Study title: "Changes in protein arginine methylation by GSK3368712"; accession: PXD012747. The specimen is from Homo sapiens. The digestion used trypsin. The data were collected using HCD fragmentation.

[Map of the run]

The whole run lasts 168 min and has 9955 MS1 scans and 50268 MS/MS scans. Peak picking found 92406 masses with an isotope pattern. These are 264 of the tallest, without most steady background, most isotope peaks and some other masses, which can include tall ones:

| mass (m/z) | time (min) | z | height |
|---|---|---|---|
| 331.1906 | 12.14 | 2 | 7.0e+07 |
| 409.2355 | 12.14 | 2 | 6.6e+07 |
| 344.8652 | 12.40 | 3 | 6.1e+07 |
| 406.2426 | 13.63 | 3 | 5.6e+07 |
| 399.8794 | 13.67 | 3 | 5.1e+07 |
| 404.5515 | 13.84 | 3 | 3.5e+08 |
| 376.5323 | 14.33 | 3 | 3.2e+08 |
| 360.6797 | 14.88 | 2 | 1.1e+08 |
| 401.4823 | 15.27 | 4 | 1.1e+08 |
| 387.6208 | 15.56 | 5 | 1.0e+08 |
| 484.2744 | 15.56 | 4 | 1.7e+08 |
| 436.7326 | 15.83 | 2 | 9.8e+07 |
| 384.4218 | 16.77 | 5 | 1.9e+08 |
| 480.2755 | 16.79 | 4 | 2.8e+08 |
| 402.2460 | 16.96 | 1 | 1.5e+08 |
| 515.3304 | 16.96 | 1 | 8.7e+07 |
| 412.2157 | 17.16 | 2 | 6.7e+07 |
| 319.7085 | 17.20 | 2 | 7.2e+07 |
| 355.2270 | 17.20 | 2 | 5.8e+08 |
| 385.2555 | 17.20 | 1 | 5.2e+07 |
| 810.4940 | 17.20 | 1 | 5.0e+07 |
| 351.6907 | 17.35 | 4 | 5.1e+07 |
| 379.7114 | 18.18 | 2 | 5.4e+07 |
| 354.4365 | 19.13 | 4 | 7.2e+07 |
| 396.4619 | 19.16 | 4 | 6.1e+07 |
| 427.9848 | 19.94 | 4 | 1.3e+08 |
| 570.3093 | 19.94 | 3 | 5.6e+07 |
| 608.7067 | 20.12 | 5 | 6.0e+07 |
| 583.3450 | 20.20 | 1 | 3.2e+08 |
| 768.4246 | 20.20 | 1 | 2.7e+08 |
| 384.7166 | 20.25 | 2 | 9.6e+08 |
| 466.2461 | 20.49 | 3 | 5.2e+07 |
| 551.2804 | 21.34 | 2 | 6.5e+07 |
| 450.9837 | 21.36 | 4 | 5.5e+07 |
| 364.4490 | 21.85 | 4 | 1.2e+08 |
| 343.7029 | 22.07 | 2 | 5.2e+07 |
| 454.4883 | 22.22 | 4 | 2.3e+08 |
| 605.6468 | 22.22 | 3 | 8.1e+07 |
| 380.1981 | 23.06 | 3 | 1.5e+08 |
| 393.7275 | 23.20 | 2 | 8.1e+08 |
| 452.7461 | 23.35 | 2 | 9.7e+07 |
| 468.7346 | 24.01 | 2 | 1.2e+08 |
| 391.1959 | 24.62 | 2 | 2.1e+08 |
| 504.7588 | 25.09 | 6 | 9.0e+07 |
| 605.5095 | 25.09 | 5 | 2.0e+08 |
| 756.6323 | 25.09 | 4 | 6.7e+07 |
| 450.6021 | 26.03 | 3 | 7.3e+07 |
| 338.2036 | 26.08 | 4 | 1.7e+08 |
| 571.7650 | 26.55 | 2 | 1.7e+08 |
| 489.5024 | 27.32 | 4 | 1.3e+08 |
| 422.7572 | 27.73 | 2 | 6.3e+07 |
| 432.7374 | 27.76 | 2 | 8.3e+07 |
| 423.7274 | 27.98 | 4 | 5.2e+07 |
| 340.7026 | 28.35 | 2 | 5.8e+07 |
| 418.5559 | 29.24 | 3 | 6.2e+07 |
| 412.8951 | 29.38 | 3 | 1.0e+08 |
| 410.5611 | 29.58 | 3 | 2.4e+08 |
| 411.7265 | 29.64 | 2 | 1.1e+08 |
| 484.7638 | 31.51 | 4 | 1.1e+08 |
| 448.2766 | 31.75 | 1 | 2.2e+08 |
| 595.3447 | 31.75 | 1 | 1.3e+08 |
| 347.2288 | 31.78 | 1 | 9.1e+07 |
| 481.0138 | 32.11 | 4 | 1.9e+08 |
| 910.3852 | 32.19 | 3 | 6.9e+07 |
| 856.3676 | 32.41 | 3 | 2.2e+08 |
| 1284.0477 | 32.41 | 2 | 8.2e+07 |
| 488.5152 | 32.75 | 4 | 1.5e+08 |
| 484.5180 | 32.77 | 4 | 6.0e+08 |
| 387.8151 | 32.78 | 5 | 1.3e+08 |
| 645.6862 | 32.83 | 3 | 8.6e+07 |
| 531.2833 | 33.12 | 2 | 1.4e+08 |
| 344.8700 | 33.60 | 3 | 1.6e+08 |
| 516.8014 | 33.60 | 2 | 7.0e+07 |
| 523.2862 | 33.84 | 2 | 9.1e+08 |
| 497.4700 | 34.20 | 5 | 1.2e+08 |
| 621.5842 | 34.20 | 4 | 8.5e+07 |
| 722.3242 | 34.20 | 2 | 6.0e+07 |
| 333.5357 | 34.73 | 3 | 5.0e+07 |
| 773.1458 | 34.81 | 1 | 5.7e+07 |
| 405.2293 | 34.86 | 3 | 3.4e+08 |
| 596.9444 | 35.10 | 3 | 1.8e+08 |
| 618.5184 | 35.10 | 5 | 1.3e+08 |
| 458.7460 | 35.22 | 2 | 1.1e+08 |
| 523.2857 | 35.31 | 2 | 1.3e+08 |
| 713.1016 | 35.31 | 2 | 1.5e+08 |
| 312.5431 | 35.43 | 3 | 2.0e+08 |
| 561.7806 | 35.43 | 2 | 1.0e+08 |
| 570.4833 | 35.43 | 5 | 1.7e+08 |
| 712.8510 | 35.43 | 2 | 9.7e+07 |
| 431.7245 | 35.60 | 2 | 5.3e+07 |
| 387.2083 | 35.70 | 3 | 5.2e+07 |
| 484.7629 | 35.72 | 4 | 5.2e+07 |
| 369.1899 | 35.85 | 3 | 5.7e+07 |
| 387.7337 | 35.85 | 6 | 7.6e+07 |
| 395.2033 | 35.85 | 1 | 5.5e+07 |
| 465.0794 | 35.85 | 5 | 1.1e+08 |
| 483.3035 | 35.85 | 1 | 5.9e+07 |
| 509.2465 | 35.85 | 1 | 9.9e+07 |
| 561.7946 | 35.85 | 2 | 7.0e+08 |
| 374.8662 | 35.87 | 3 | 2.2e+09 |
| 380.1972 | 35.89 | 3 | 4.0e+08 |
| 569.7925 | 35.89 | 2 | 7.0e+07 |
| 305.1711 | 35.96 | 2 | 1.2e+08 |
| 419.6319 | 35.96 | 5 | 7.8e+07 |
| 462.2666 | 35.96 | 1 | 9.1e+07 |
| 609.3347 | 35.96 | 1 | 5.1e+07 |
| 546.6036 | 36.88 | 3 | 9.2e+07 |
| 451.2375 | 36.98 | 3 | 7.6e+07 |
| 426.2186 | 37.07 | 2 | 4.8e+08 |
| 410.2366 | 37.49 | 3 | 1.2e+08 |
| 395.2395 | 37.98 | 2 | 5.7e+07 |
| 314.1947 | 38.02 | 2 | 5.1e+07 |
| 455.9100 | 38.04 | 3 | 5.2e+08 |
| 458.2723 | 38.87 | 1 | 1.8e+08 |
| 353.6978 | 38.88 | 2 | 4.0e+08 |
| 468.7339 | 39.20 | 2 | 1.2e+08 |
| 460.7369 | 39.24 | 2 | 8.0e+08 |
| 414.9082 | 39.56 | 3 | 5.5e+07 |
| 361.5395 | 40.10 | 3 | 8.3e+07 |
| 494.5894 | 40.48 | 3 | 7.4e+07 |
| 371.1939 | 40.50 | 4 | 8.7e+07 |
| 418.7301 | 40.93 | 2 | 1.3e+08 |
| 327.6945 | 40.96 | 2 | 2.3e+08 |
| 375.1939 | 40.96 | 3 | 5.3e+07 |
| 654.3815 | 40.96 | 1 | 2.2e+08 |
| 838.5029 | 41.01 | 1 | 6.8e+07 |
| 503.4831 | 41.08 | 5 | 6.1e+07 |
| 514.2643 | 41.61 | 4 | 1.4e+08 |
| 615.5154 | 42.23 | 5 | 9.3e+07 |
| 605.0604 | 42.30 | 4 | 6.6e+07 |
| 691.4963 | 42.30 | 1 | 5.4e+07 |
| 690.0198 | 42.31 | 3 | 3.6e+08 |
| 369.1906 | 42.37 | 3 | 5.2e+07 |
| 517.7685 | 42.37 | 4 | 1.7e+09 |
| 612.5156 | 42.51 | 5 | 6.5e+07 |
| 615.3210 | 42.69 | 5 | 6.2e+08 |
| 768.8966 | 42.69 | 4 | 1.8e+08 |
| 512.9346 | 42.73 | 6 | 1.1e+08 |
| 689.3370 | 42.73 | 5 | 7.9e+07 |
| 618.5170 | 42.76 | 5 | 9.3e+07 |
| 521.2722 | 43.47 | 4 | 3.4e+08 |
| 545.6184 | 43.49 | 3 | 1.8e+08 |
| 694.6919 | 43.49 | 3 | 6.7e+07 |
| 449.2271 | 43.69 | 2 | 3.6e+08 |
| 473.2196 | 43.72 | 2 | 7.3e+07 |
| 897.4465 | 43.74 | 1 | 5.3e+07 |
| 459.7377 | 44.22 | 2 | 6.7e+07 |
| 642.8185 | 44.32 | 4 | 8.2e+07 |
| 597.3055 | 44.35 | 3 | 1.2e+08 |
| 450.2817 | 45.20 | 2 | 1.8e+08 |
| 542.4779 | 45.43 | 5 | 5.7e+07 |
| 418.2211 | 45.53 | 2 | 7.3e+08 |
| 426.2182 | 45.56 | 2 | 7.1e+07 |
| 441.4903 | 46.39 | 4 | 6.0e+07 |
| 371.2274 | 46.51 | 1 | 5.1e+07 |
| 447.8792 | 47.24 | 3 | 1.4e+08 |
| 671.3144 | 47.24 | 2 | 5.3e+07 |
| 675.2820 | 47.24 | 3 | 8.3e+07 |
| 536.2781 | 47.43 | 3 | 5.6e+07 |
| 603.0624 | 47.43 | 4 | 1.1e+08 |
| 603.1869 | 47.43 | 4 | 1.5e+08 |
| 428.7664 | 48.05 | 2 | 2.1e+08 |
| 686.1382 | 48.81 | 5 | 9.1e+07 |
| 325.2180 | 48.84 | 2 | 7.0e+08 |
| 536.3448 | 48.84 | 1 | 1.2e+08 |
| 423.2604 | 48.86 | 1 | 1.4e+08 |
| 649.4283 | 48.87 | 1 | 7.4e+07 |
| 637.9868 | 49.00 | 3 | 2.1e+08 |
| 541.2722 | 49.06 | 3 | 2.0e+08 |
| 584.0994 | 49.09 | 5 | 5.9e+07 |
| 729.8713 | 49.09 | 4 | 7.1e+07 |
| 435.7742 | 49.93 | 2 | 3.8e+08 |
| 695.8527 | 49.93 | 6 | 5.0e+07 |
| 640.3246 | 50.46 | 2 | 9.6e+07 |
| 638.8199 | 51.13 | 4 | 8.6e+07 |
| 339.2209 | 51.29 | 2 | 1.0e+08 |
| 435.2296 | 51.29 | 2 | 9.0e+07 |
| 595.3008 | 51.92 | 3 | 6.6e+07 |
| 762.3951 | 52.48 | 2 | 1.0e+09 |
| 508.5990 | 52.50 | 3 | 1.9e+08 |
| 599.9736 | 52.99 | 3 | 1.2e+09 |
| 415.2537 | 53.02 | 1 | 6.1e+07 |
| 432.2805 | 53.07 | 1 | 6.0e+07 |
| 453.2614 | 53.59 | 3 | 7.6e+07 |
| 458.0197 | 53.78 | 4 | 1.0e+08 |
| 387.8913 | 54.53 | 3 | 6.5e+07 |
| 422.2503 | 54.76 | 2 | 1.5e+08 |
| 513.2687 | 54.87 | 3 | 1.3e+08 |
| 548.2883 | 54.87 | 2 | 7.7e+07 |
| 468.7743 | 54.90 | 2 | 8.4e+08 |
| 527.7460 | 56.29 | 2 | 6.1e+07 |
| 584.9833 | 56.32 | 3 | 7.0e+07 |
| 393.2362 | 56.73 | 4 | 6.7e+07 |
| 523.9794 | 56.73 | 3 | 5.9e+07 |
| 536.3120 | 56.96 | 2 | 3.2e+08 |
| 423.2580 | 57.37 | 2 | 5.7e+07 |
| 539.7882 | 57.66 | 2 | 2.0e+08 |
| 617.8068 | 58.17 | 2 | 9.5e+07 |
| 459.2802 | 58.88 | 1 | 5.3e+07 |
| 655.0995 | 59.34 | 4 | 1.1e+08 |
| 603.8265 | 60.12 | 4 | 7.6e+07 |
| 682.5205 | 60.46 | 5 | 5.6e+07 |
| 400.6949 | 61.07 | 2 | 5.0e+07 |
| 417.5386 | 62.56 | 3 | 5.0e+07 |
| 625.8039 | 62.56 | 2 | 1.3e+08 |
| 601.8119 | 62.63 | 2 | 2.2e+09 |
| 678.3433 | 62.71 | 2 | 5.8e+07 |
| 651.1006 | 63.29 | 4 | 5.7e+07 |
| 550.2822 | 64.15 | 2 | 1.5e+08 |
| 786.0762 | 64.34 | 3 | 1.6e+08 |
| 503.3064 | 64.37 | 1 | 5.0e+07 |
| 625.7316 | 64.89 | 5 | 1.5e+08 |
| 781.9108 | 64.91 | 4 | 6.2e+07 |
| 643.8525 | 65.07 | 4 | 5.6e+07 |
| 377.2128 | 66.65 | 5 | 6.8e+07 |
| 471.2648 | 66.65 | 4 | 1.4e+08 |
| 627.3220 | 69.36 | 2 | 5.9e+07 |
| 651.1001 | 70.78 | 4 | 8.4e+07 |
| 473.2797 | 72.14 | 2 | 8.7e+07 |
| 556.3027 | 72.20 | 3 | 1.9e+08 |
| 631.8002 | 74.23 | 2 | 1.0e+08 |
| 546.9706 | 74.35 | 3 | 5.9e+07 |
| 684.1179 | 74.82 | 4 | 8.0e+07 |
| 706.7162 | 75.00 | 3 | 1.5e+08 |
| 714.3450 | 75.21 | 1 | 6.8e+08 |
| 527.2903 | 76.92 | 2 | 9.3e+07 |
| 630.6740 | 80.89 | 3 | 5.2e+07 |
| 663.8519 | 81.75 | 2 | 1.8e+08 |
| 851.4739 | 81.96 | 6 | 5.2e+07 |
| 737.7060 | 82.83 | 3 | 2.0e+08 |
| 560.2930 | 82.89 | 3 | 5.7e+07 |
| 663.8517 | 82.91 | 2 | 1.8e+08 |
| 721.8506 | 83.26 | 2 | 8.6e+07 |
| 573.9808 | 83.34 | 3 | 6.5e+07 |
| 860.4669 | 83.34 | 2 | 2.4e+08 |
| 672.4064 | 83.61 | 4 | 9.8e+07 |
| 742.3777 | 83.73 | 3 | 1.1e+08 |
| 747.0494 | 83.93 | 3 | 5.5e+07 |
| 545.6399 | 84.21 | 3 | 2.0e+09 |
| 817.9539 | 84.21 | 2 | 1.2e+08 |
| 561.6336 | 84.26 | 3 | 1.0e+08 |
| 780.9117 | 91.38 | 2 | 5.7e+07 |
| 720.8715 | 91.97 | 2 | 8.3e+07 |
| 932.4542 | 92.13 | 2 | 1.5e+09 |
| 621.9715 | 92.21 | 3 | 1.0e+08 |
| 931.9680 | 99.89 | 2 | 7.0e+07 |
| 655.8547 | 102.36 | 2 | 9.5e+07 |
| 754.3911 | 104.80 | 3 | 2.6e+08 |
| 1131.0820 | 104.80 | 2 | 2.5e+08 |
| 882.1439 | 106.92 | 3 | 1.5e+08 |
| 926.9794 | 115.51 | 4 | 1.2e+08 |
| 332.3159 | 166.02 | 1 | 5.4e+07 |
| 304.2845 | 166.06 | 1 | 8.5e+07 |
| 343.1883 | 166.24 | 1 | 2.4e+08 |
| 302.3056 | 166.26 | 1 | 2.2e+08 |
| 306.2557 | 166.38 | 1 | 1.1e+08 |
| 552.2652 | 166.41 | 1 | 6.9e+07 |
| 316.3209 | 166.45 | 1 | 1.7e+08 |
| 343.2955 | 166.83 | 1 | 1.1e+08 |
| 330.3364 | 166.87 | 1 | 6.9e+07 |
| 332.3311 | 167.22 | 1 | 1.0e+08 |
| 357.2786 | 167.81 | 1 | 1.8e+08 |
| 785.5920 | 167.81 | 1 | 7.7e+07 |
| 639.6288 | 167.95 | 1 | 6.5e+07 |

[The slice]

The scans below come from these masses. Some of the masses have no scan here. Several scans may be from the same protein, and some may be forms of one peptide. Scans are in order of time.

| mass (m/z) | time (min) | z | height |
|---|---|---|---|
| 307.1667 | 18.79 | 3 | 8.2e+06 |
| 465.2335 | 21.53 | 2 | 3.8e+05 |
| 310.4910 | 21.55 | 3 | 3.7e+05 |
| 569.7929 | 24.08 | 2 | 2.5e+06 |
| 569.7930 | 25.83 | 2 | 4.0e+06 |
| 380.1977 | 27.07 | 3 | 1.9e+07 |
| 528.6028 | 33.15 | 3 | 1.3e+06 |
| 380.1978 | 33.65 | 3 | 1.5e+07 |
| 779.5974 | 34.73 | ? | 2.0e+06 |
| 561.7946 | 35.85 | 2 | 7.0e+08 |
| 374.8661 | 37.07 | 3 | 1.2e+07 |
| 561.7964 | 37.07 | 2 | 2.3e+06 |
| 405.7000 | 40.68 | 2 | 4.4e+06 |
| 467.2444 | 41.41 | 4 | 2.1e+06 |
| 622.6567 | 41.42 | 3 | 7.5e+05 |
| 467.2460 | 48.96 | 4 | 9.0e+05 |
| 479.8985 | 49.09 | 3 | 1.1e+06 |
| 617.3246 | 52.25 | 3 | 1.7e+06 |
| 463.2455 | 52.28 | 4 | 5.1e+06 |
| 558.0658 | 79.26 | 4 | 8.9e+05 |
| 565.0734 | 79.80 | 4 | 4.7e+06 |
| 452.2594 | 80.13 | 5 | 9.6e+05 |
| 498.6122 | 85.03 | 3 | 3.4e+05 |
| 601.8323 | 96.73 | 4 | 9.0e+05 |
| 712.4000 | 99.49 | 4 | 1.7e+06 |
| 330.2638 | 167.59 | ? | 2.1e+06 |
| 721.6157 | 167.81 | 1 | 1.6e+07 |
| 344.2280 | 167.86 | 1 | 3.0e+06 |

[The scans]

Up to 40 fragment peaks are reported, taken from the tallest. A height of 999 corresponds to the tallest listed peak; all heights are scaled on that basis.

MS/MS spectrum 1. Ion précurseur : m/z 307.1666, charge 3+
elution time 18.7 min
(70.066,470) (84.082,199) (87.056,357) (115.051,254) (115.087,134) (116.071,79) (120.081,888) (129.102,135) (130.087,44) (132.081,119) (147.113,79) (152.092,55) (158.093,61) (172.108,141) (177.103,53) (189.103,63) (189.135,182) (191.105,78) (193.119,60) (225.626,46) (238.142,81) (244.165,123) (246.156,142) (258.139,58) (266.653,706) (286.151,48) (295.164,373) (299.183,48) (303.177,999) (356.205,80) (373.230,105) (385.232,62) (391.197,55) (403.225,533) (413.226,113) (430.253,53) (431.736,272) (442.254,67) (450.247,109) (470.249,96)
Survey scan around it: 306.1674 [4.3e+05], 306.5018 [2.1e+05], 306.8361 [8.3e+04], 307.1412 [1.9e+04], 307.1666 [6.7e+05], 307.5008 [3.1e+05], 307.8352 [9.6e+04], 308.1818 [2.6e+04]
Interpretation: R(me2)GGGGGAGFR
Estimated probability: 40%
From: Nanos homolog 3 (NANOS3, P60323), if the peptide is right
Fragment annotation: {"450.247": "y4+", "225.626": "y4++", "299.183": "b3+", "356.205": "b4+", "413.226": "b5+", "470.249": "b6+", "158.093": "y1-NH3+", "385.232": "a5+", "442.254": "a6+", "120.081": "immonium F"}

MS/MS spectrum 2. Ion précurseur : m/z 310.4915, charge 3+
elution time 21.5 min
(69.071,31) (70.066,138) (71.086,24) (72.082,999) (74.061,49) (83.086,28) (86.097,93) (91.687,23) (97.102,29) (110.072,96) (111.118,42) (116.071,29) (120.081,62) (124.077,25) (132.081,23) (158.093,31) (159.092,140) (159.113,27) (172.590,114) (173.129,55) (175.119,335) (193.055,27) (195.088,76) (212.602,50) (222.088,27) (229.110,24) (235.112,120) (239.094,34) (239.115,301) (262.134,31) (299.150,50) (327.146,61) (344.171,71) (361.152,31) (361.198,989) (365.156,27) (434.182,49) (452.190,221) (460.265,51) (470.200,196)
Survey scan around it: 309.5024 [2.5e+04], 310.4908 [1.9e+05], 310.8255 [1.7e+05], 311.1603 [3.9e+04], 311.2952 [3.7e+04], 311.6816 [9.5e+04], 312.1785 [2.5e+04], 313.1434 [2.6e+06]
Interpretation: THSGSVWR
Estimated probability: 95%
From: Nucleoporin SEH1 (SEH1L, Q96EE3)
Fragment annotation: {"175.119": "y1+", "361.198": "y2+", "460.265": "y3+", "239.115": "b2+", "470.200": "b5+", "158.093": "y1-NH3+", "344.171": "y2-NH3+", "172.590": "y2-NH3++", "365.156": "b4-H2O+", "452.190": "b5-H2O+", "74.061": "a1+", "72.082": "immonium V", "110.072": "immonium H", "159.092": "immonium W"}

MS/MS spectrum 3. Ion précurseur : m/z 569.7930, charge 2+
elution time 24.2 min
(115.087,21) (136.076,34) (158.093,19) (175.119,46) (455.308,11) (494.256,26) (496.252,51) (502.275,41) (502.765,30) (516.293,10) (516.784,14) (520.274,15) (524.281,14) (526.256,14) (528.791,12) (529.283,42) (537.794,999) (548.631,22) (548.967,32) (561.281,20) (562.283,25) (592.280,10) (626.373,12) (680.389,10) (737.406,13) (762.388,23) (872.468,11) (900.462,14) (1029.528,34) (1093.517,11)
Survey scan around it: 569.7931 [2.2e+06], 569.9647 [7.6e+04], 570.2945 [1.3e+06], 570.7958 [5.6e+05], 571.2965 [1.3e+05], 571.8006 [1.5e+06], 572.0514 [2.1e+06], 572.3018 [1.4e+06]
Interpretation: GAR(me2)GLM(ox)NGYR
Estimated probability: 35%
From: Caprin-1 (CAPRIN1, Q14444), if the peptide is right
Fragment annotation: {"175.119": "y1+", "158.093": "y1-NH3+", "592.280": "y5-CH4SO+", "762.388": "y7-CH4SO+", "680.389": "b7-CH4SO+", "737.406": "b8-CH4SO+", "537.794": "prec-CH4SO++", "561.281": "prec-NH3++", "136.076": "immonium Y"}

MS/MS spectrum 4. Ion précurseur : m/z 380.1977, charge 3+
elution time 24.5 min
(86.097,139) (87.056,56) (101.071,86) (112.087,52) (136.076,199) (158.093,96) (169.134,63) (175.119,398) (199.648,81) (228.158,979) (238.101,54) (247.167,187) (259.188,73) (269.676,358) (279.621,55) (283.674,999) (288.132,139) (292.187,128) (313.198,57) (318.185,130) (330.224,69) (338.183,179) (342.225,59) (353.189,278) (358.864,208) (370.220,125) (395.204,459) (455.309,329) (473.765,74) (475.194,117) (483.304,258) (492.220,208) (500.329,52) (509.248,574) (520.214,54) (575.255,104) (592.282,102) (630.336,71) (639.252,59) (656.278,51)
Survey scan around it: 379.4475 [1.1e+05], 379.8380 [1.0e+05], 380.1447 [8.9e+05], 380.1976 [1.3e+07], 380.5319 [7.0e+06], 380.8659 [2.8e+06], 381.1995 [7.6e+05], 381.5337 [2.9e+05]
Interpretation: GAR(me2)GLM(ox)NGYR
Estimated probability: 85%
From: Caprin-1 (CAPRIN1, Q14444)
Fragment annotation: {"175.119": "y1+", "338.183": "y2+", "395.204": "y3+", "509.248": "y4+", "656.278": "y5+", "313.198": "b3+", "370.220": "b4+", "483.304": "b5+", "630.336": "b6+", "158.093": "y1-NH3+", "492.220": "y4-NH3+", "592.282": "y5-CH4SO+", "639.252": "y5-NH3+", "101.071": "a2+", "342.225": "a4+", "455.309": "a5+", "358.864": "prec-CH4SO+++", "86.097": "immonium L/I", "87.056": "immonium N", "112.087": "immonium R-NH3", "136.076": "immonium Y"}

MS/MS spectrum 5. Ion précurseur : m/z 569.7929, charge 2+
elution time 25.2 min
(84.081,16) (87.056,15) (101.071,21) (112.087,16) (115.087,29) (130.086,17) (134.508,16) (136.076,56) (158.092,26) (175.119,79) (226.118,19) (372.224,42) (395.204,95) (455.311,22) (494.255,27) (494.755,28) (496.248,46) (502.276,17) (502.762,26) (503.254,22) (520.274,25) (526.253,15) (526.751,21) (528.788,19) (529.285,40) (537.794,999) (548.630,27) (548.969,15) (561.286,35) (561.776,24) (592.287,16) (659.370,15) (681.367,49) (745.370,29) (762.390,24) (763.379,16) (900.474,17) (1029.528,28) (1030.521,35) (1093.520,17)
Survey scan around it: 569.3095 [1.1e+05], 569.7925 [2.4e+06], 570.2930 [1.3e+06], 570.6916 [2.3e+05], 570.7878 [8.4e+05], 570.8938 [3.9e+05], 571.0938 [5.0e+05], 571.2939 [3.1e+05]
Interpretation: GAR(me2)GLM(ox)NGYR
Estimated probability: 25%
From: Caprin-1 (CAPRIN1, Q14444), if the peptide is right
Fragment annotation: {"175.119": "y1+", "395.204": "y3+", "158.092": "y1-NH3+", "592.287": "y5-CH4SO+", "762.390": "y7-CH4SO+", "900.474": "b9-CH4SO+", "101.071": "a2+", "537.794": "prec-CH4SO++", "561.286": "prec-NH3++", "87.056": "immonium N", "112.087": "immonium R-NH3", "136.076": "immonium Y"}

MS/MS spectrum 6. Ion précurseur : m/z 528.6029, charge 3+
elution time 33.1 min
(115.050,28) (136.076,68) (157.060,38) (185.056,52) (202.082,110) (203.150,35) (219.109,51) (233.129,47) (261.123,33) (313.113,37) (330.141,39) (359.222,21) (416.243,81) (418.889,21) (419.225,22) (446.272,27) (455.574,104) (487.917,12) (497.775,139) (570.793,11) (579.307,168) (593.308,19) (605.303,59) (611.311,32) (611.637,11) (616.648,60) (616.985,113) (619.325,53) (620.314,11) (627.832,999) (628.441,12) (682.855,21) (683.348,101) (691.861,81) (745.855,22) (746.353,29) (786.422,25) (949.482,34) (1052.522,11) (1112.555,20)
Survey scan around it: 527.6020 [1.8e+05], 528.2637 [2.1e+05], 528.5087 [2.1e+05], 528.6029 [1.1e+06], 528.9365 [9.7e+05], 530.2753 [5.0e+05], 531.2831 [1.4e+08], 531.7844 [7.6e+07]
Interpretation: SNQPYYNSR(me2)GVSR(me2)
Estimated probability: 85%
From: Caprin-1 (CAPRIN1, Q14444)
Fragment annotation: {"203.150": "y1+", "446.272": "y4+", "359.222": "y6++", "416.243": "y7++", "497.775": "y8++", "579.307": "y9++", "627.832": "y10++", "418.889": "y10+++", "691.861": "y11++", "202.082": "b2+", "330.141": "b3+", "570.793": "y9-NH3++", "619.325": "y10-NH3++", "682.855": "y11-H2O++", "683.348": "y11-NH3++", "185.056": "b2-NH3+", "313.113": "b3-NH3+", "233.129": "int PY-CO", "261.123": "int PY", "136.076": "immonium Y", "419.225": "y10+++ isotope"}

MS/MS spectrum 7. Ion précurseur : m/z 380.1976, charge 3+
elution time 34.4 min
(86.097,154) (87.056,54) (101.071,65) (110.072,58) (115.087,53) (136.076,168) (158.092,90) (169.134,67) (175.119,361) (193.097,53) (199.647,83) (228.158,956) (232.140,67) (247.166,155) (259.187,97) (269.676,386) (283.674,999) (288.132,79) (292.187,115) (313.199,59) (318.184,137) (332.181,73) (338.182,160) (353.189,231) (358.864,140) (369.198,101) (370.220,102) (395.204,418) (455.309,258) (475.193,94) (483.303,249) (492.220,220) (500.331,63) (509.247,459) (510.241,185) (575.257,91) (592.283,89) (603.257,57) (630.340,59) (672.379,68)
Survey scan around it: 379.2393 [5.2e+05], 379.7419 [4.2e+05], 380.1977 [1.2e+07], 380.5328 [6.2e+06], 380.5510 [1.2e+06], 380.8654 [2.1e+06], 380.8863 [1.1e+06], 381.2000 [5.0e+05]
Same precursor as scan 4, but 10 min later. The peaks in common include scan 4's b3+, b4+, b5+, b6+, y1+, y2+, y3+ and y4+.
Interpretation: GAR(me2)GLM(ox)NGYR
Estimated probability: 85%
From: Caprin-1 (CAPRIN1, Q14444)
Fragment annotation: {"175.119": "y1+", "338.182": "y2+", "395.204": "y3+", "509.247": "y4+", "313.199": "b3+", "370.220": "b4+", "483.303": "b5+", "630.340": "b6+", "158.092": "y1-NH3+", "492.220": "y4-NH3+", "592.283": "y5-CH4SO+", "353.189": "b4-NH3+", "101.071": "a2+", "455.309": "a5+", "358.864": "prec-CH4SO+++", "86.097": "immonium L/I", "87.056": "immonium N", "136.076": "immonium Y"}

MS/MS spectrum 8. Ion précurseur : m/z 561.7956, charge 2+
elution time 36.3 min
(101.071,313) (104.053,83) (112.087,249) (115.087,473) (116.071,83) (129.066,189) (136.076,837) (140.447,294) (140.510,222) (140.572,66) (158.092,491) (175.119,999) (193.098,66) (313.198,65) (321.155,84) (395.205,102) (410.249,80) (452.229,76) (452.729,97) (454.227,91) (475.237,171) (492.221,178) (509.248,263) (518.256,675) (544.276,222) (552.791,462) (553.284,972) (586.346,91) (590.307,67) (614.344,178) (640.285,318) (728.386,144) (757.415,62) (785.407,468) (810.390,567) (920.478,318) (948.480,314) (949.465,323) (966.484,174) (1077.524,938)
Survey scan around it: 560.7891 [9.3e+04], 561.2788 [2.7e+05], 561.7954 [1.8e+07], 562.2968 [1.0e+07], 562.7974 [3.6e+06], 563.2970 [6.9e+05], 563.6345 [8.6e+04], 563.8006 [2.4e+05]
Against scan 7, the neutral mass is about 15.99 Da lighter. Recurring here: that scan's b3+, y1+, y3+ and y4+. Moved by the same mass: scan 7's b6+ to 614.344.
Interpretation: GAR(me2)GLMNGYR
Estimated probability: 80%
From: Caprin-1 (CAPRIN1, Q14444), if the peptide is right
Fragment annotation: {"175.119": "y1+", "395.205": "y3+", "509.248": "y4+", "640.285": "y5+", "810.390": "y7+", "129.066": "b2+", "313.198": "b3+", "614.344": "b6+", "728.386": "b7+", "785.407": "b8+", "948.480": "b9+", "158.092": "y1-NH3+", "321.155": "y2-NH3+", "492.221": "y4-NH3+", "101.071": "a2+", "586.346": "a6+", "757.415": "a8+", "920.478": "a9+", "552.791": "prec-H2O++", "553.284": "prec-NH3++", "104.053": "immonium M", "112.087": "immonium R-NH3", "136.076": "immonium Y"}

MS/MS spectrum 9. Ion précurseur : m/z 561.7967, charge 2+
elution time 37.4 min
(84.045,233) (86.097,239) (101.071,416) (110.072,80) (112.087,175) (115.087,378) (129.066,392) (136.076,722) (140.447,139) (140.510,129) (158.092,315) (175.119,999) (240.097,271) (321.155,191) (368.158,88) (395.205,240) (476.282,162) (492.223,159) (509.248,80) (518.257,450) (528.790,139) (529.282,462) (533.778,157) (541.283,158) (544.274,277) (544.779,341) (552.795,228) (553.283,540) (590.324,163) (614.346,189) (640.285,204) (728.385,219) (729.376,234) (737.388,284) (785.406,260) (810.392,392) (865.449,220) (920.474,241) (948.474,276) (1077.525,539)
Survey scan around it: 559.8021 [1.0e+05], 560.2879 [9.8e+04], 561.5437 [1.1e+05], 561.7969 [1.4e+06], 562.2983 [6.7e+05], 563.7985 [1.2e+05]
Relative to scan 7, this peptide measures about 15.99 Da lighter. The peaks in common include scan 7's y1+, y3+ and y4+. Shifted by that mass: scan 7's b6+ to 614.346.
Interpretation: GAR(me2)GLMNGYR
Estimated probability: 85%
From: Caprin-1 (CAPRIN1, Q14444)
Fragment annotation: {"175.119": "y1+", "395.205": "y3+", "509.248": "y4+", "640.285": "y5+", "810.392": "y7+", "129.066": "b2+", "614.346": "b6+", "728.385": "b7+", "785.406": "b8+", "948.474": "b9+", "158.092": "y1-NH3+", "321.155": "y2-NH3+", "492.223": "y4-NH3+", "101.071": "a2+", "920.474": "a9+", "552.795": "prec-H2O++", "553.283": "prec-NH3++", "86.097": "immonium L/I", "112.087": "immonium R-NH3", "136.076": "immonium Y"}

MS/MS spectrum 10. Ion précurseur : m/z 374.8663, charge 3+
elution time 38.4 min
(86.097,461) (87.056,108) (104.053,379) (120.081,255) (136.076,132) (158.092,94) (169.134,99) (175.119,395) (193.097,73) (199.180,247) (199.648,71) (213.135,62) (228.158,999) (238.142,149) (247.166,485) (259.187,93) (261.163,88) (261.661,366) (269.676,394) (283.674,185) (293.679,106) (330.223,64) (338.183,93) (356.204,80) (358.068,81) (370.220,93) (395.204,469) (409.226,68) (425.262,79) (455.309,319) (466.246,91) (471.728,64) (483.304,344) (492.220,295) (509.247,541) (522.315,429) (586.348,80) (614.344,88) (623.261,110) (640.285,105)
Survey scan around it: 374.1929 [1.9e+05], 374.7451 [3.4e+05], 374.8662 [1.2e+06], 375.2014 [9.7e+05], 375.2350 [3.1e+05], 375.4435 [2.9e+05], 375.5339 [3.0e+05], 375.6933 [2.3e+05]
The same neutral mass as scan 9, in a different charge state. The peaks in common include scan 9's b6+, y1+, y3+, y4+ and y5+.
Interpretation: GAR(me2)GLMNGYR
Estimated probability: 85%
From: Caprin-1 (CAPRIN1, Q14444)
Fragment annotation: {"175.119": "y1+", "338.183": "y2+", "395.204": "y3+", "509.247": "y4+", "640.285": "y5+", "370.220": "b4+", "483.304": "b5+", "614.344": "b6+", "158.092": "y1-NH3+", "492.220": "y4-NH3+", "623.261": "y5-NH3+", "455.309": "a5+", "586.348": "a6+", "86.097": "immonium L/I", "87.056": "immonium N", "104.053": "immonium M", "136.076": "immonium Y"}

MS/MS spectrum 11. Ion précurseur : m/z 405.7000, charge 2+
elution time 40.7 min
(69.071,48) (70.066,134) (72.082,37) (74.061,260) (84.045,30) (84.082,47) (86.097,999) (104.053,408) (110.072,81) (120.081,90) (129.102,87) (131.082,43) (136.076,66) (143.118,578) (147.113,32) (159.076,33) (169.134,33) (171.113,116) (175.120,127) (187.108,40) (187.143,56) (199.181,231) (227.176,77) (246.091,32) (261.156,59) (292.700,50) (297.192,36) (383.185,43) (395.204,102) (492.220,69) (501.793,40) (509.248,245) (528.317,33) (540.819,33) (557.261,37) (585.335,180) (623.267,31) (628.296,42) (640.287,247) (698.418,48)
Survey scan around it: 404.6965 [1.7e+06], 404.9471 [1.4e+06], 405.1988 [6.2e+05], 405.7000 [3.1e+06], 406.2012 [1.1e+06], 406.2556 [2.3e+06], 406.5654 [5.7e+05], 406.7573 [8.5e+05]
Relative to scan 10, the neutral mass is about 312.19 Da lighter. Recurring here: that scan's y1+, y3+, y4+ and y5+. Moved by the same mass: scan 10's b5+ to 171.113 (b2+ here).
Interpretation: GLMNGYR
Estimated probability: 90%
From: Caprin-1 (CAPRIN1, Q14444)
Fragment annotation: {"175.120": "y1+", "395.204": "y3+", "509.248": "y4+", "640.287": "y5+", "171.113": "b2+", "492.220": "y4-NH3+", "623.267": "y5-NH3+", "143.118": "a2+", "246.091": "int MN", "86.097": "immonium L/I", "104.053": "immonium M", "136.076": "immonium Y"}

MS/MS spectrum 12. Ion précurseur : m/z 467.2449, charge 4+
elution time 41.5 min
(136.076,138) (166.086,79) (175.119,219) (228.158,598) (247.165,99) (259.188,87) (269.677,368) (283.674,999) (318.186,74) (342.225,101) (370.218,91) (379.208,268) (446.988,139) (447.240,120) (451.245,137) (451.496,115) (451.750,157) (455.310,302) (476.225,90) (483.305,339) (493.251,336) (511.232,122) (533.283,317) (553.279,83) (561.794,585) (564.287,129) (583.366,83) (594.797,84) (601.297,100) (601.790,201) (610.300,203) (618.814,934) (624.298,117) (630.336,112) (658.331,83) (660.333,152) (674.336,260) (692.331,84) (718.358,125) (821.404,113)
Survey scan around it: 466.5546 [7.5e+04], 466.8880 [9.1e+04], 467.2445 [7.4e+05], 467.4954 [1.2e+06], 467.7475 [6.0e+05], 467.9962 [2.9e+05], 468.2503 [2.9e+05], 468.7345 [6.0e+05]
Against scan 4, this peptide measures about 727.38 Da heavier. Shared peaks include that scan's b4+, b5+, b6+ and y1+.
Interpretation: GAR(me2)GLM(ox)NGYR(me2)GPANGFR
Estimated probability: 85%
From: Caprin-1 (CAPRIN1, Q14444)
Fragment annotation: {"175.119": "y1+", "379.208": "y3+", "493.251": "y4+", "564.287": "y5+", "718.358": "y7+", "451.750": "y8++", "533.283": "y9++", "561.794": "y10++", "618.814": "y11++", "692.331": "y12++", "370.218": "b4+", "483.305": "b5+", "630.336": "b6+", "476.225": "y4-NH3+", "553.279": "y10-NH3++", "610.300": "y11-NH3++", "660.333": "y12-CH4SO++", "594.797": "b11-NH3++", "342.225": "a4+", "455.310": "a5+", "451.245": "prec-CH4SO++++", "136.076": "immonium Y", "451.496": "prec-CH4SO++++ isotope"}

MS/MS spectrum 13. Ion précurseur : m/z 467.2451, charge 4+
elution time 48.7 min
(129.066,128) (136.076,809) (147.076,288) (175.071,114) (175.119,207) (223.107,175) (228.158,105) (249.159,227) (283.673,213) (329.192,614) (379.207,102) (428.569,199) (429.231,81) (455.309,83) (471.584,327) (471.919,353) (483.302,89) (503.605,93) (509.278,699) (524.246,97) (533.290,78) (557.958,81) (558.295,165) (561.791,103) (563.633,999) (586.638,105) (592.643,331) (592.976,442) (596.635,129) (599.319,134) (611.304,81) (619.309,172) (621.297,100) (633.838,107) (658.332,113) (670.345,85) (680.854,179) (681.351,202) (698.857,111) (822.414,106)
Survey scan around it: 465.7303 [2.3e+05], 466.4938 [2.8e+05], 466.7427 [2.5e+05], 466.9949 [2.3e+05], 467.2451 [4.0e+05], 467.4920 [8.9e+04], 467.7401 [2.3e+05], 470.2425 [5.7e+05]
Interpretation: GAR(me2)GLM(ox)NGYR(me2)GPANGFR
Estimated probability: 35%
From: Caprin-1 (CAPRIN1, Q14444), if the peptide is right
Fragment annotation: {"175.119": "y1+", "379.207": "y3+", "533.290": "y9++", "561.791": "y10++", "129.066": "b2+", "483.302": "b5+", "455.309": "a5+", "136.076": "immonium Y"}

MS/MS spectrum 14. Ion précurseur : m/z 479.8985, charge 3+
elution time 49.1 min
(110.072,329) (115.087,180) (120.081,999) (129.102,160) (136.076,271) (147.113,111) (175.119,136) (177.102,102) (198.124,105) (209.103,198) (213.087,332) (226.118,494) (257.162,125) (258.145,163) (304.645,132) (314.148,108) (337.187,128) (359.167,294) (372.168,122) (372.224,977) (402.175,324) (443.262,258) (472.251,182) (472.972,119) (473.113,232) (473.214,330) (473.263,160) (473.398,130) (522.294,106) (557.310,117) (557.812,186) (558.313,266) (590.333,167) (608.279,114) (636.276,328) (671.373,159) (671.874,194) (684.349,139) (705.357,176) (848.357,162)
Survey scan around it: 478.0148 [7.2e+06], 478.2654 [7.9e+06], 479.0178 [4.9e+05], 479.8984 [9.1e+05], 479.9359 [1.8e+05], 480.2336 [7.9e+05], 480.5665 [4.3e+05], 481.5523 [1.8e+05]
Interpretation: TYHAYPDFAPQK
Estimated probability: 99%
From: Zinc fingers and homeoboxes protein 2 (ZHX2, Q9Y6X8)
Fragment annotation: {"147.113": "y1+", "372.224": "y3+", "443.262": "y4+", "590.333": "y5+", "705.357": "y6+", "402.175": "b3+", "473.214": "b4+", "636.276": "b5+", "848.357": "b7+", "129.102": "y1-H2O+", "257.162": "y2-H2O+", "258.145": "y2-NH3+", "608.279": "a5+", "198.124": "int PQ-CO", "209.103": "int HA", "213.087": "int PD", "226.118": "int PQ", "372.168": "int YHA", "110.072": "immonium H", "120.081": "immonium F", "136.076": "immonium Y"}

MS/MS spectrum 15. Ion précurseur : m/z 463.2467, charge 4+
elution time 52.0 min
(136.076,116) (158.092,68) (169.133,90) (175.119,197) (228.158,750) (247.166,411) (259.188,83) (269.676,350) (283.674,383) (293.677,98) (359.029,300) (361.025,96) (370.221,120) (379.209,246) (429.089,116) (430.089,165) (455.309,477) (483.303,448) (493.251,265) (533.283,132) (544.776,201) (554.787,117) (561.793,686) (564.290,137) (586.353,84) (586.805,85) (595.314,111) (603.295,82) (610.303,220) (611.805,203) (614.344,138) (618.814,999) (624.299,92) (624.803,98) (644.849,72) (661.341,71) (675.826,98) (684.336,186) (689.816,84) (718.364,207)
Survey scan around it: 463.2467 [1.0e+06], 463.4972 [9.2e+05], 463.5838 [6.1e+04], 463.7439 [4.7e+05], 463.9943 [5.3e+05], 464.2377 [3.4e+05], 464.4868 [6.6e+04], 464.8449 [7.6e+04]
Against scan 12, the neutral mass is about 15.99 Da lighter. The peaks in common include that scan's y1+, y3+, y4+, y5+, y7+, y9++, y10++ and y11++. Shifted by that mass, divided by the ion's charge: scan 12's b6+ to 614.344, y12++ to 684.336.
Interpretation: GAR(me2)GLMNGYR(me2)GPANGFR
Estimated probability: 85%
From: Caprin-1 (CAPRIN1, Q14444)
Fragment annotation: {"175.119": "y1+", "379.209": "y3+", "493.251": "y4+", "564.290": "y5+", "661.341": "y6+", "718.364": "y7+", "533.283": "y9++", "561.793": "y10++", "618.814": "y11++", "684.336": "y12++", "370.221": "b4+", "483.303": "b5+", "614.344": "b6+", "595.314": "b11++", "158.092": "y1-NH3+", "610.303": "y11-NH3++", "675.826": "y12-NH3++", "586.805": "b11-NH3++", "455.309": "a5+", "586.353": "a6+", "136.076": "immonium Y"}

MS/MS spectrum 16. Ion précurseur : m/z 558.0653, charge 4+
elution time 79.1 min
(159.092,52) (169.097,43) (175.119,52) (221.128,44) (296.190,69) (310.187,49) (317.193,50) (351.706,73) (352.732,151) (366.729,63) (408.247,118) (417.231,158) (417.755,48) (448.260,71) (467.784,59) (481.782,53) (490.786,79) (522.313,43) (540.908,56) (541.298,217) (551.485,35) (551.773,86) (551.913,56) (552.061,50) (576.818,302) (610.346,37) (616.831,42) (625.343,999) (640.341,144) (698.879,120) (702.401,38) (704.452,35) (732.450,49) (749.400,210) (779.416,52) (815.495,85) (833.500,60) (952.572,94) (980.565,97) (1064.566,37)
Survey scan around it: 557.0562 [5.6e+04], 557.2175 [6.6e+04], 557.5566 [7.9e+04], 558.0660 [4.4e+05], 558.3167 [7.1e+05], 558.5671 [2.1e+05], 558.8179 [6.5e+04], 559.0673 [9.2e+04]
Interpretation: LHR(me2)SPLTFPAWVRPPEAAR
Estimated probability: 85%
From: Probable fibrosin-1 (FBRS, Q9HAH7)
Fragment annotation: {"175.119": "y1+", "317.193": "y3+", "640.341": "y6+", "448.260": "y8++", "541.298": "y9++", "576.818": "y10++", "625.343": "y11++", "417.231": "y11+++", "698.879": "y12++", "749.400": "y13++", "522.313": "b4+", "310.187": "b5++", "732.450": "b6+", "366.729": "b6++", "833.500": "b7+", "980.565": "b8+", "490.786": "b8++", "779.416": "y7-NH3+", "1064.566": "y9-NH3+", "616.831": "y11-NH3++", "815.495": "b7-H2O+", "408.247": "b7-H2O++", "481.782": "b8-H2O++", "704.452": "a6+", "952.572": "a8+", "169.097": "int PA", "610.346": "int PAWVR", "159.092": "immonium W"}

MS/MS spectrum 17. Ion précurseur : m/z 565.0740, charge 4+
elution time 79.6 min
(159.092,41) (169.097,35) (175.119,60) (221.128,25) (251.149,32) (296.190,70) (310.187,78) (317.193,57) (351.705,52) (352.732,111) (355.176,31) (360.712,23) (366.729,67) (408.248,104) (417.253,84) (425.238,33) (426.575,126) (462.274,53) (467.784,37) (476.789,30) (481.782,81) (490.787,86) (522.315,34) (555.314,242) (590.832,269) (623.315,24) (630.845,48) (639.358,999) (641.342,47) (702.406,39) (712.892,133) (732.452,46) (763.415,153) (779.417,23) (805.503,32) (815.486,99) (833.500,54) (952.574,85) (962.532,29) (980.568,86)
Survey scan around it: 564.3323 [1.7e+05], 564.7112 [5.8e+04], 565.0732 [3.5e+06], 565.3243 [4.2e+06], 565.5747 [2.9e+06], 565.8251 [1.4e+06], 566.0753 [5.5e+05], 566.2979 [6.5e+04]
Relative to scan 16, this peptide measures about 28.03 Da heavier. Recurring here: that scan's b5++, b6+, b6++, b7+, b8+, b8++, y1+ and y3+. Moved by the same mass, divided by the ion's charge: that scan's y8++ to 462.274, y9++ to 555.314, y10++ to 590.832, y11++ to 639.358, y11+++ to 426.575.
Interpretation: LHR(me2)SPLTFPAWVR(me2)PPEAAR
Estimated probability: 85%
From: Probable fibrosin-1 (FBRS, Q9HAH7)
Fragment annotation: {"175.119": "y1+", "317.193": "y3+", "462.274": "y8++", "555.314": "y9++", "590.832": "y10++", "639.358": "y11++", "426.575": "y11+++", "712.892": "y12++", "763.415": "y13++", "251.149": "b2+", "522.315": "b4+", "310.187": "b5++", "732.452": "b6+", "366.729": "b6++", "833.500": "b7+", "417.253": "b7++", "980.568": "b8+", "490.787": "b8++", "623.315": "y6-NH3+", "630.845": "y11-NH3++", "815.486": "b7-H2O+", "408.248": "b7-H2O++", "481.782": "b8-H2O++", "962.532": "b16-NH3++", "805.503": "a7+", "952.574": "a8+", "169.097": "int PA", "355.176": "int PAW", "159.092": "immonium W"}

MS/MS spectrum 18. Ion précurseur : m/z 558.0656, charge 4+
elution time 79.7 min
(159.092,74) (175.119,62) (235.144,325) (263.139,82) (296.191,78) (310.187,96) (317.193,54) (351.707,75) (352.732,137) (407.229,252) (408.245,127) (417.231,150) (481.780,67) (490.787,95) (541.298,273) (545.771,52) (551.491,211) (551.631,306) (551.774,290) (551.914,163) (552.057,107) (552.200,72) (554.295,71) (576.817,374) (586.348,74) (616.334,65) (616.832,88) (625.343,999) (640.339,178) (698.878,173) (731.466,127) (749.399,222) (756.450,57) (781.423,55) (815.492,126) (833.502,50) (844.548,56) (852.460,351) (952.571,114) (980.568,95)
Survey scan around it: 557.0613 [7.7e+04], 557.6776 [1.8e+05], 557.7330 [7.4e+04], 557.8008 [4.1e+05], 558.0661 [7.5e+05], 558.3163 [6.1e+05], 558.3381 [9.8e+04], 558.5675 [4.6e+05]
The same precursor as scan 16. The peaks in common include scan 16's y3+, y6+, y9++, y10++, y11++, y11+++, y12++ and y13++.
Interpretation: LHR(me2)SPLTFPAWVRPPEAAR
Estimated probability: 85%
From: Probable fibrosin-1 (FBRS, Q9HAH7)
Fragment annotation: {"175.119": "y1+", "317.193": "y3+", "640.339": "y6+", "541.298": "y9++", "576.817": "y10++", "625.343": "y11++", "417.231": "y11+++", "698.878": "y12++", "749.399": "y13++", "310.187": "b5++", "833.502": "b7+", "980.568": "b8+", "490.787": "b8++", "263.139": "y5-H2O++", "616.334": "y11-H2O++", "616.832": "y11-NH3++", "815.492": "b7-H2O+", "408.245": "b7-H2O++", "481.780": "b8-H2O++", "952.571": "a8+", "159.092": "immonium W"}

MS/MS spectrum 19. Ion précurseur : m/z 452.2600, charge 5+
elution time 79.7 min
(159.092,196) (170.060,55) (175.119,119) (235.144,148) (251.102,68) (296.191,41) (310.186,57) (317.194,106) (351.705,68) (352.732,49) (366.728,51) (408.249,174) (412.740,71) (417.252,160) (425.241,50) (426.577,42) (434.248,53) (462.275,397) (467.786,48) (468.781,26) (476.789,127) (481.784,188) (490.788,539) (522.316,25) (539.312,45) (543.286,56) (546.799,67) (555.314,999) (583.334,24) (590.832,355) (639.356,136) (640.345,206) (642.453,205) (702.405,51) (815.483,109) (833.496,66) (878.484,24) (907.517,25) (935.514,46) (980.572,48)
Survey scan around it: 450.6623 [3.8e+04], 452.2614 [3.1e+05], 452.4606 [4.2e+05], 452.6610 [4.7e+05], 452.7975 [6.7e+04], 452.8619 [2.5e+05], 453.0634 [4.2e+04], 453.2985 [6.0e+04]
The same neutral mass as scan 17, at another charge and at about the same time. Recurring here: scan 17's b8++, y1+, y3+, y8++, y9++, y10++, y11++ and y11+++.
Interpretation: LHR(me2)SPLTFPAWVR(me2)PPEAAR
Estimated probability: 85%
From: Probable fibrosin-1 (FBRS, Q9HAH7)
Fragment annotation: {"175.119": "y1+", "317.194": "y3+", "543.286": "y5+", "640.345": "y6+", "412.740": "y7++", "462.275": "y8++", "555.314": "y9++", "590.832": "y10++", "639.356": "y11++", "426.577": "y11+++", "522.316": "b4+", "310.186": "b5++", "366.728": "b6++", "833.496": "b7+", "417.252": "b7++", "980.572": "b8+", "490.788": "b8++", "539.312": "b9++", "546.799": "y9-NH3++", "815.483": "b7-H2O+", "408.249": "b7-H2O++", "481.784": "b8-H2O++", "159.092": "immonium W"}

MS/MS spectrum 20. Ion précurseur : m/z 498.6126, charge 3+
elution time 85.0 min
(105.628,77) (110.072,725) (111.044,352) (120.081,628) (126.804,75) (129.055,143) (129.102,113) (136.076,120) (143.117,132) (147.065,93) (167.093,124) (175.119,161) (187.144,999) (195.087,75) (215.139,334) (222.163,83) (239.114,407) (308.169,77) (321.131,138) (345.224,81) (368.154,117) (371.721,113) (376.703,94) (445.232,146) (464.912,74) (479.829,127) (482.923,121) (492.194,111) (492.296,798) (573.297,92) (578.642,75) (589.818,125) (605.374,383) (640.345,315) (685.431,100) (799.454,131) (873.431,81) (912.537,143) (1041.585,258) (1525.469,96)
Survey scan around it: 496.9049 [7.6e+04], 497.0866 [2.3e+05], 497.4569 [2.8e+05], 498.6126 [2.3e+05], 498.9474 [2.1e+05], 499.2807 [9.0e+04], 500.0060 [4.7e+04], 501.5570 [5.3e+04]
Interpretation: TLTHEIGHIFGLR
Estimated probability: 99%
From: Archaemetzincin-2 (AMZ2, Q86W34)
Fragment annotation: {"175.119": "y1+", "345.224": "y3+", "492.296": "y4+", "605.374": "y5+", "371.721": "y6++", "799.454": "y7+", "912.537": "y8+", "1041.585": "y9+", "589.818": "y10++", "640.345": "y11++", "215.139": "b2+", "376.703": "b7++", "445.232": "b8++", "187.144": "a2+", "167.093": "int GH-CO", "195.087": "int GH", "239.114": "int TH", "308.169": "int IGH", "368.154": "int THE", "110.072": "immonium H", "120.081": "immonium F"}

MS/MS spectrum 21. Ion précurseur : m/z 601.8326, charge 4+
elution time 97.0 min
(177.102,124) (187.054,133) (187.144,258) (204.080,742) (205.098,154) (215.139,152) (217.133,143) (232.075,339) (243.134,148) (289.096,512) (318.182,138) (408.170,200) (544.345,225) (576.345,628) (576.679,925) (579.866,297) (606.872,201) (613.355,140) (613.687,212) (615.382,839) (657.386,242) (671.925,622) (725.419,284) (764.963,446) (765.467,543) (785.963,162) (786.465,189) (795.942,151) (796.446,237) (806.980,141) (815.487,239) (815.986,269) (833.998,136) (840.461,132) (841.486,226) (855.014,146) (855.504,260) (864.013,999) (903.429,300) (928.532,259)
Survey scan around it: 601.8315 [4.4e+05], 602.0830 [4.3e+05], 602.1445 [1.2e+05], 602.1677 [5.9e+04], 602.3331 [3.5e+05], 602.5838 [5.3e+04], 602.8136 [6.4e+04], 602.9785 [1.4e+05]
Interpretation: C(cam)AGFLEPTWLAAPPR(me2)LARPPR
Estimated probability: 40%
Next best: C(cam)AGFLEPTWLAAPPRLAR(me2)PPR (40%)
Same sequence; the site is what is uncertain.
From: Probable fibrosin-1 (FBRS, Q9HAH7), if the peptide is right
Fragment annotation, taking the likeliest candidate: {"544.345": "y9++", "579.866": "y10++", "615.382": "y11++", "671.925": "y12++", "764.963": "y13++", "815.487": "y14++", "864.013": "y15++", "576.345": "y15+++", "928.532": "y16++", "232.075": "b2+", "289.096": "b3+", "606.872": "y11-NH3++", "806.980": "y14-NH3++", "855.014": "y15-H2O++", "855.504": "y15-NH3++", "204.080": "a2+", "177.102": "int GF-CO", "205.098": "int GF", "215.139": "int LE-CO", "243.134": "int LE", "318.182": "int GFL", "576.679": "y15+++ isotope", "765.467": "y13++ isotope", "815.986": "y14++ isotope"}

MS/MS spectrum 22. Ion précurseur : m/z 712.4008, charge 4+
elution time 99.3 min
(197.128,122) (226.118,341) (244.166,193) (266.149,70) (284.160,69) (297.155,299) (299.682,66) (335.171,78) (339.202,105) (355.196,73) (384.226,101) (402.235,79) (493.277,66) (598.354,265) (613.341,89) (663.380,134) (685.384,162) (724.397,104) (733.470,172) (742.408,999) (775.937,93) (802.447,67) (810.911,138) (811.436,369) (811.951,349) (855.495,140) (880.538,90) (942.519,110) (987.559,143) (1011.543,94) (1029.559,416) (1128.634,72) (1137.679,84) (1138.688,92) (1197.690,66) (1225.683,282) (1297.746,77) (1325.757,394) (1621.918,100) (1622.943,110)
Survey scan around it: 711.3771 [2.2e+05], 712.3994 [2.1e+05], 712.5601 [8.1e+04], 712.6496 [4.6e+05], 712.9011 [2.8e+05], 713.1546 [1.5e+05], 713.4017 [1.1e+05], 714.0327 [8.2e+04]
Interpretation: TSSGLFPR(me2)IPLQPQAPVSSIGSPVGTPK
Estimated probability: 75%
From: Homologous recombination OB-fold protein (HROB, Q8N3J3), if the peptide is right
Fragment annotation: {"244.166": "y2+", "402.235": "y4+", "598.354": "y6+", "299.682": "y6++", "685.384": "y7+", "742.408": "y8+", "855.495": "y9+", "942.519": "y10+", "1029.559": "y11+", "1128.634": "y12+", "1225.683": "y13+", "613.341": "y13++", "987.559": "b9+", "1197.690": "b11+", "1325.757": "b12+", "663.380": "b12++", "775.937": "b14++", "1621.918": "b15+", "384.226": "y4-H2O+", "724.397": "y8-H2O+", "1011.543": "y11-H2O+", "802.447": "b15-H2O++", "197.128": "int PV", "226.118": "int QP", "266.149": "int PVS-H2O", "284.160": "int PVS", "297.155": "int PQA", "339.202": "int PLQ", "355.196": "int APVS", "493.277": "int PQAPV", "733.470": "int PR(me2)IPLQ"}

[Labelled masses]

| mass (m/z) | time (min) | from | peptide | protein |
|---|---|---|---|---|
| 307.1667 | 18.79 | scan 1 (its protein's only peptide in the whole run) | R(me2)GGGGGAGFR (only a guess) | NANOS3, if the peptide is right (rests on one peptide) |
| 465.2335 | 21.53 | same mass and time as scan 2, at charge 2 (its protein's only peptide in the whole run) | THSGSVWR | SEH1L (rests on one peptide) |
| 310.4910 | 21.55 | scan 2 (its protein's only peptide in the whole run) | THSGSVWR | SEH1L (rests on one peptide) |
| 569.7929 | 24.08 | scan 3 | GAR(me2)GLM(ox)NGYR (only a guess) | CAPRIN1, if the peptide is right |
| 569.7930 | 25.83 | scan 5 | GAR(me2)GLM(ox)NGYR (only a guess) | CAPRIN1, if the peptide is right |
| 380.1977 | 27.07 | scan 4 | GAR(me2)GLM(ox)NGYR | CAPRIN1 |
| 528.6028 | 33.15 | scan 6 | SNQPYYNSR(me2)GVSR(me2) | CAPRIN1 |
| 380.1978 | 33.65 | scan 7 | GAR(me2)GLM(ox)NGYR | CAPRIN1 |
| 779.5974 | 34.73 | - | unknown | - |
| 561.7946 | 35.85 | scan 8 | GAR(me2)GLMNGYR (uncertain) | CAPRIN1, if the peptide is right |
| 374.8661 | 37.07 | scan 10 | GAR(me2)GLMNGYR | CAPRIN1 |
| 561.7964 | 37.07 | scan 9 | GAR(me2)GLMNGYR | CAPRIN1 |
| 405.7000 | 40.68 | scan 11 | GLMNGYR | CAPRIN1 |
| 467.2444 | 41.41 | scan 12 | GAR(me2)GLM(ox)NGYR(me2)GPANGFR | CAPRIN1 |
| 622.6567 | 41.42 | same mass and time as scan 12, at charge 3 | GAR(me2)GLM(ox)NGYR(me2)GPANGFR | CAPRIN1 |
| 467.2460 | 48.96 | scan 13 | GAR(me2)GLM(ox)NGYR(me2)GPANGFR (only a guess) | CAPRIN1, if the peptide is right |
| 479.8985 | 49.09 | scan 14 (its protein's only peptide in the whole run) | TYHAYPDFAPQK | ZHX2 (rests on one peptide) |
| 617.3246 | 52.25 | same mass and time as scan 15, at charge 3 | GAR(me2)GLMNGYR(me2)GPANGFR | CAPRIN1 |
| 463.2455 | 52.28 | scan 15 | GAR(me2)GLMNGYR(me2)GPANGFR | CAPRIN1 |
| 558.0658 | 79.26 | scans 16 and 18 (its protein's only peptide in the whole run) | LHR(me2)SPLTFPAWVRPPEAAR | FBRS (rests on one peptide) |
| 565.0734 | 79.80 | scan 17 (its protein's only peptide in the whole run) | LHR(me2)SPLTFPAWVR(me2)PPEAAR | FBRS (rests on one peptide) |
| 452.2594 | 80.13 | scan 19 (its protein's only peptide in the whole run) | LHR(me2)SPLTFPAWVR(me2)PPEAAR | FBRS (rests on one peptide) |
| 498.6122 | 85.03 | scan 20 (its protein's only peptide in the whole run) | TLTHEIGHIFGLR | AMZ2 (rests on one peptide) |
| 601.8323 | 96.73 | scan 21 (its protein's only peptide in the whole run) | C(cam)AGFLEPTWLAAPPR(me2)LARPPR (only a guess) | FBRS, if the peptide is right (rests on one peptide) |
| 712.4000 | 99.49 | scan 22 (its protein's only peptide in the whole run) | TSSGLFPR(me2)IPLQPQAPVSSIGSPVGTPK (uncertain) | HROB, if the peptide is right (rests on one peptide) |
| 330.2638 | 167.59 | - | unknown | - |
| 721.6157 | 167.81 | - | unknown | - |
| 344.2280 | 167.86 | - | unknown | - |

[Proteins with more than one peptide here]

- Scans 4, 6, 7, 9, 10, 11, 12 and 15: 4 peptides of Caprin-1 (CAPRIN1, Q14444). These scans cover residues 600-612 and 617-633 of its 709 residues. Scans 3, 5, 8 and 13 may belong here too.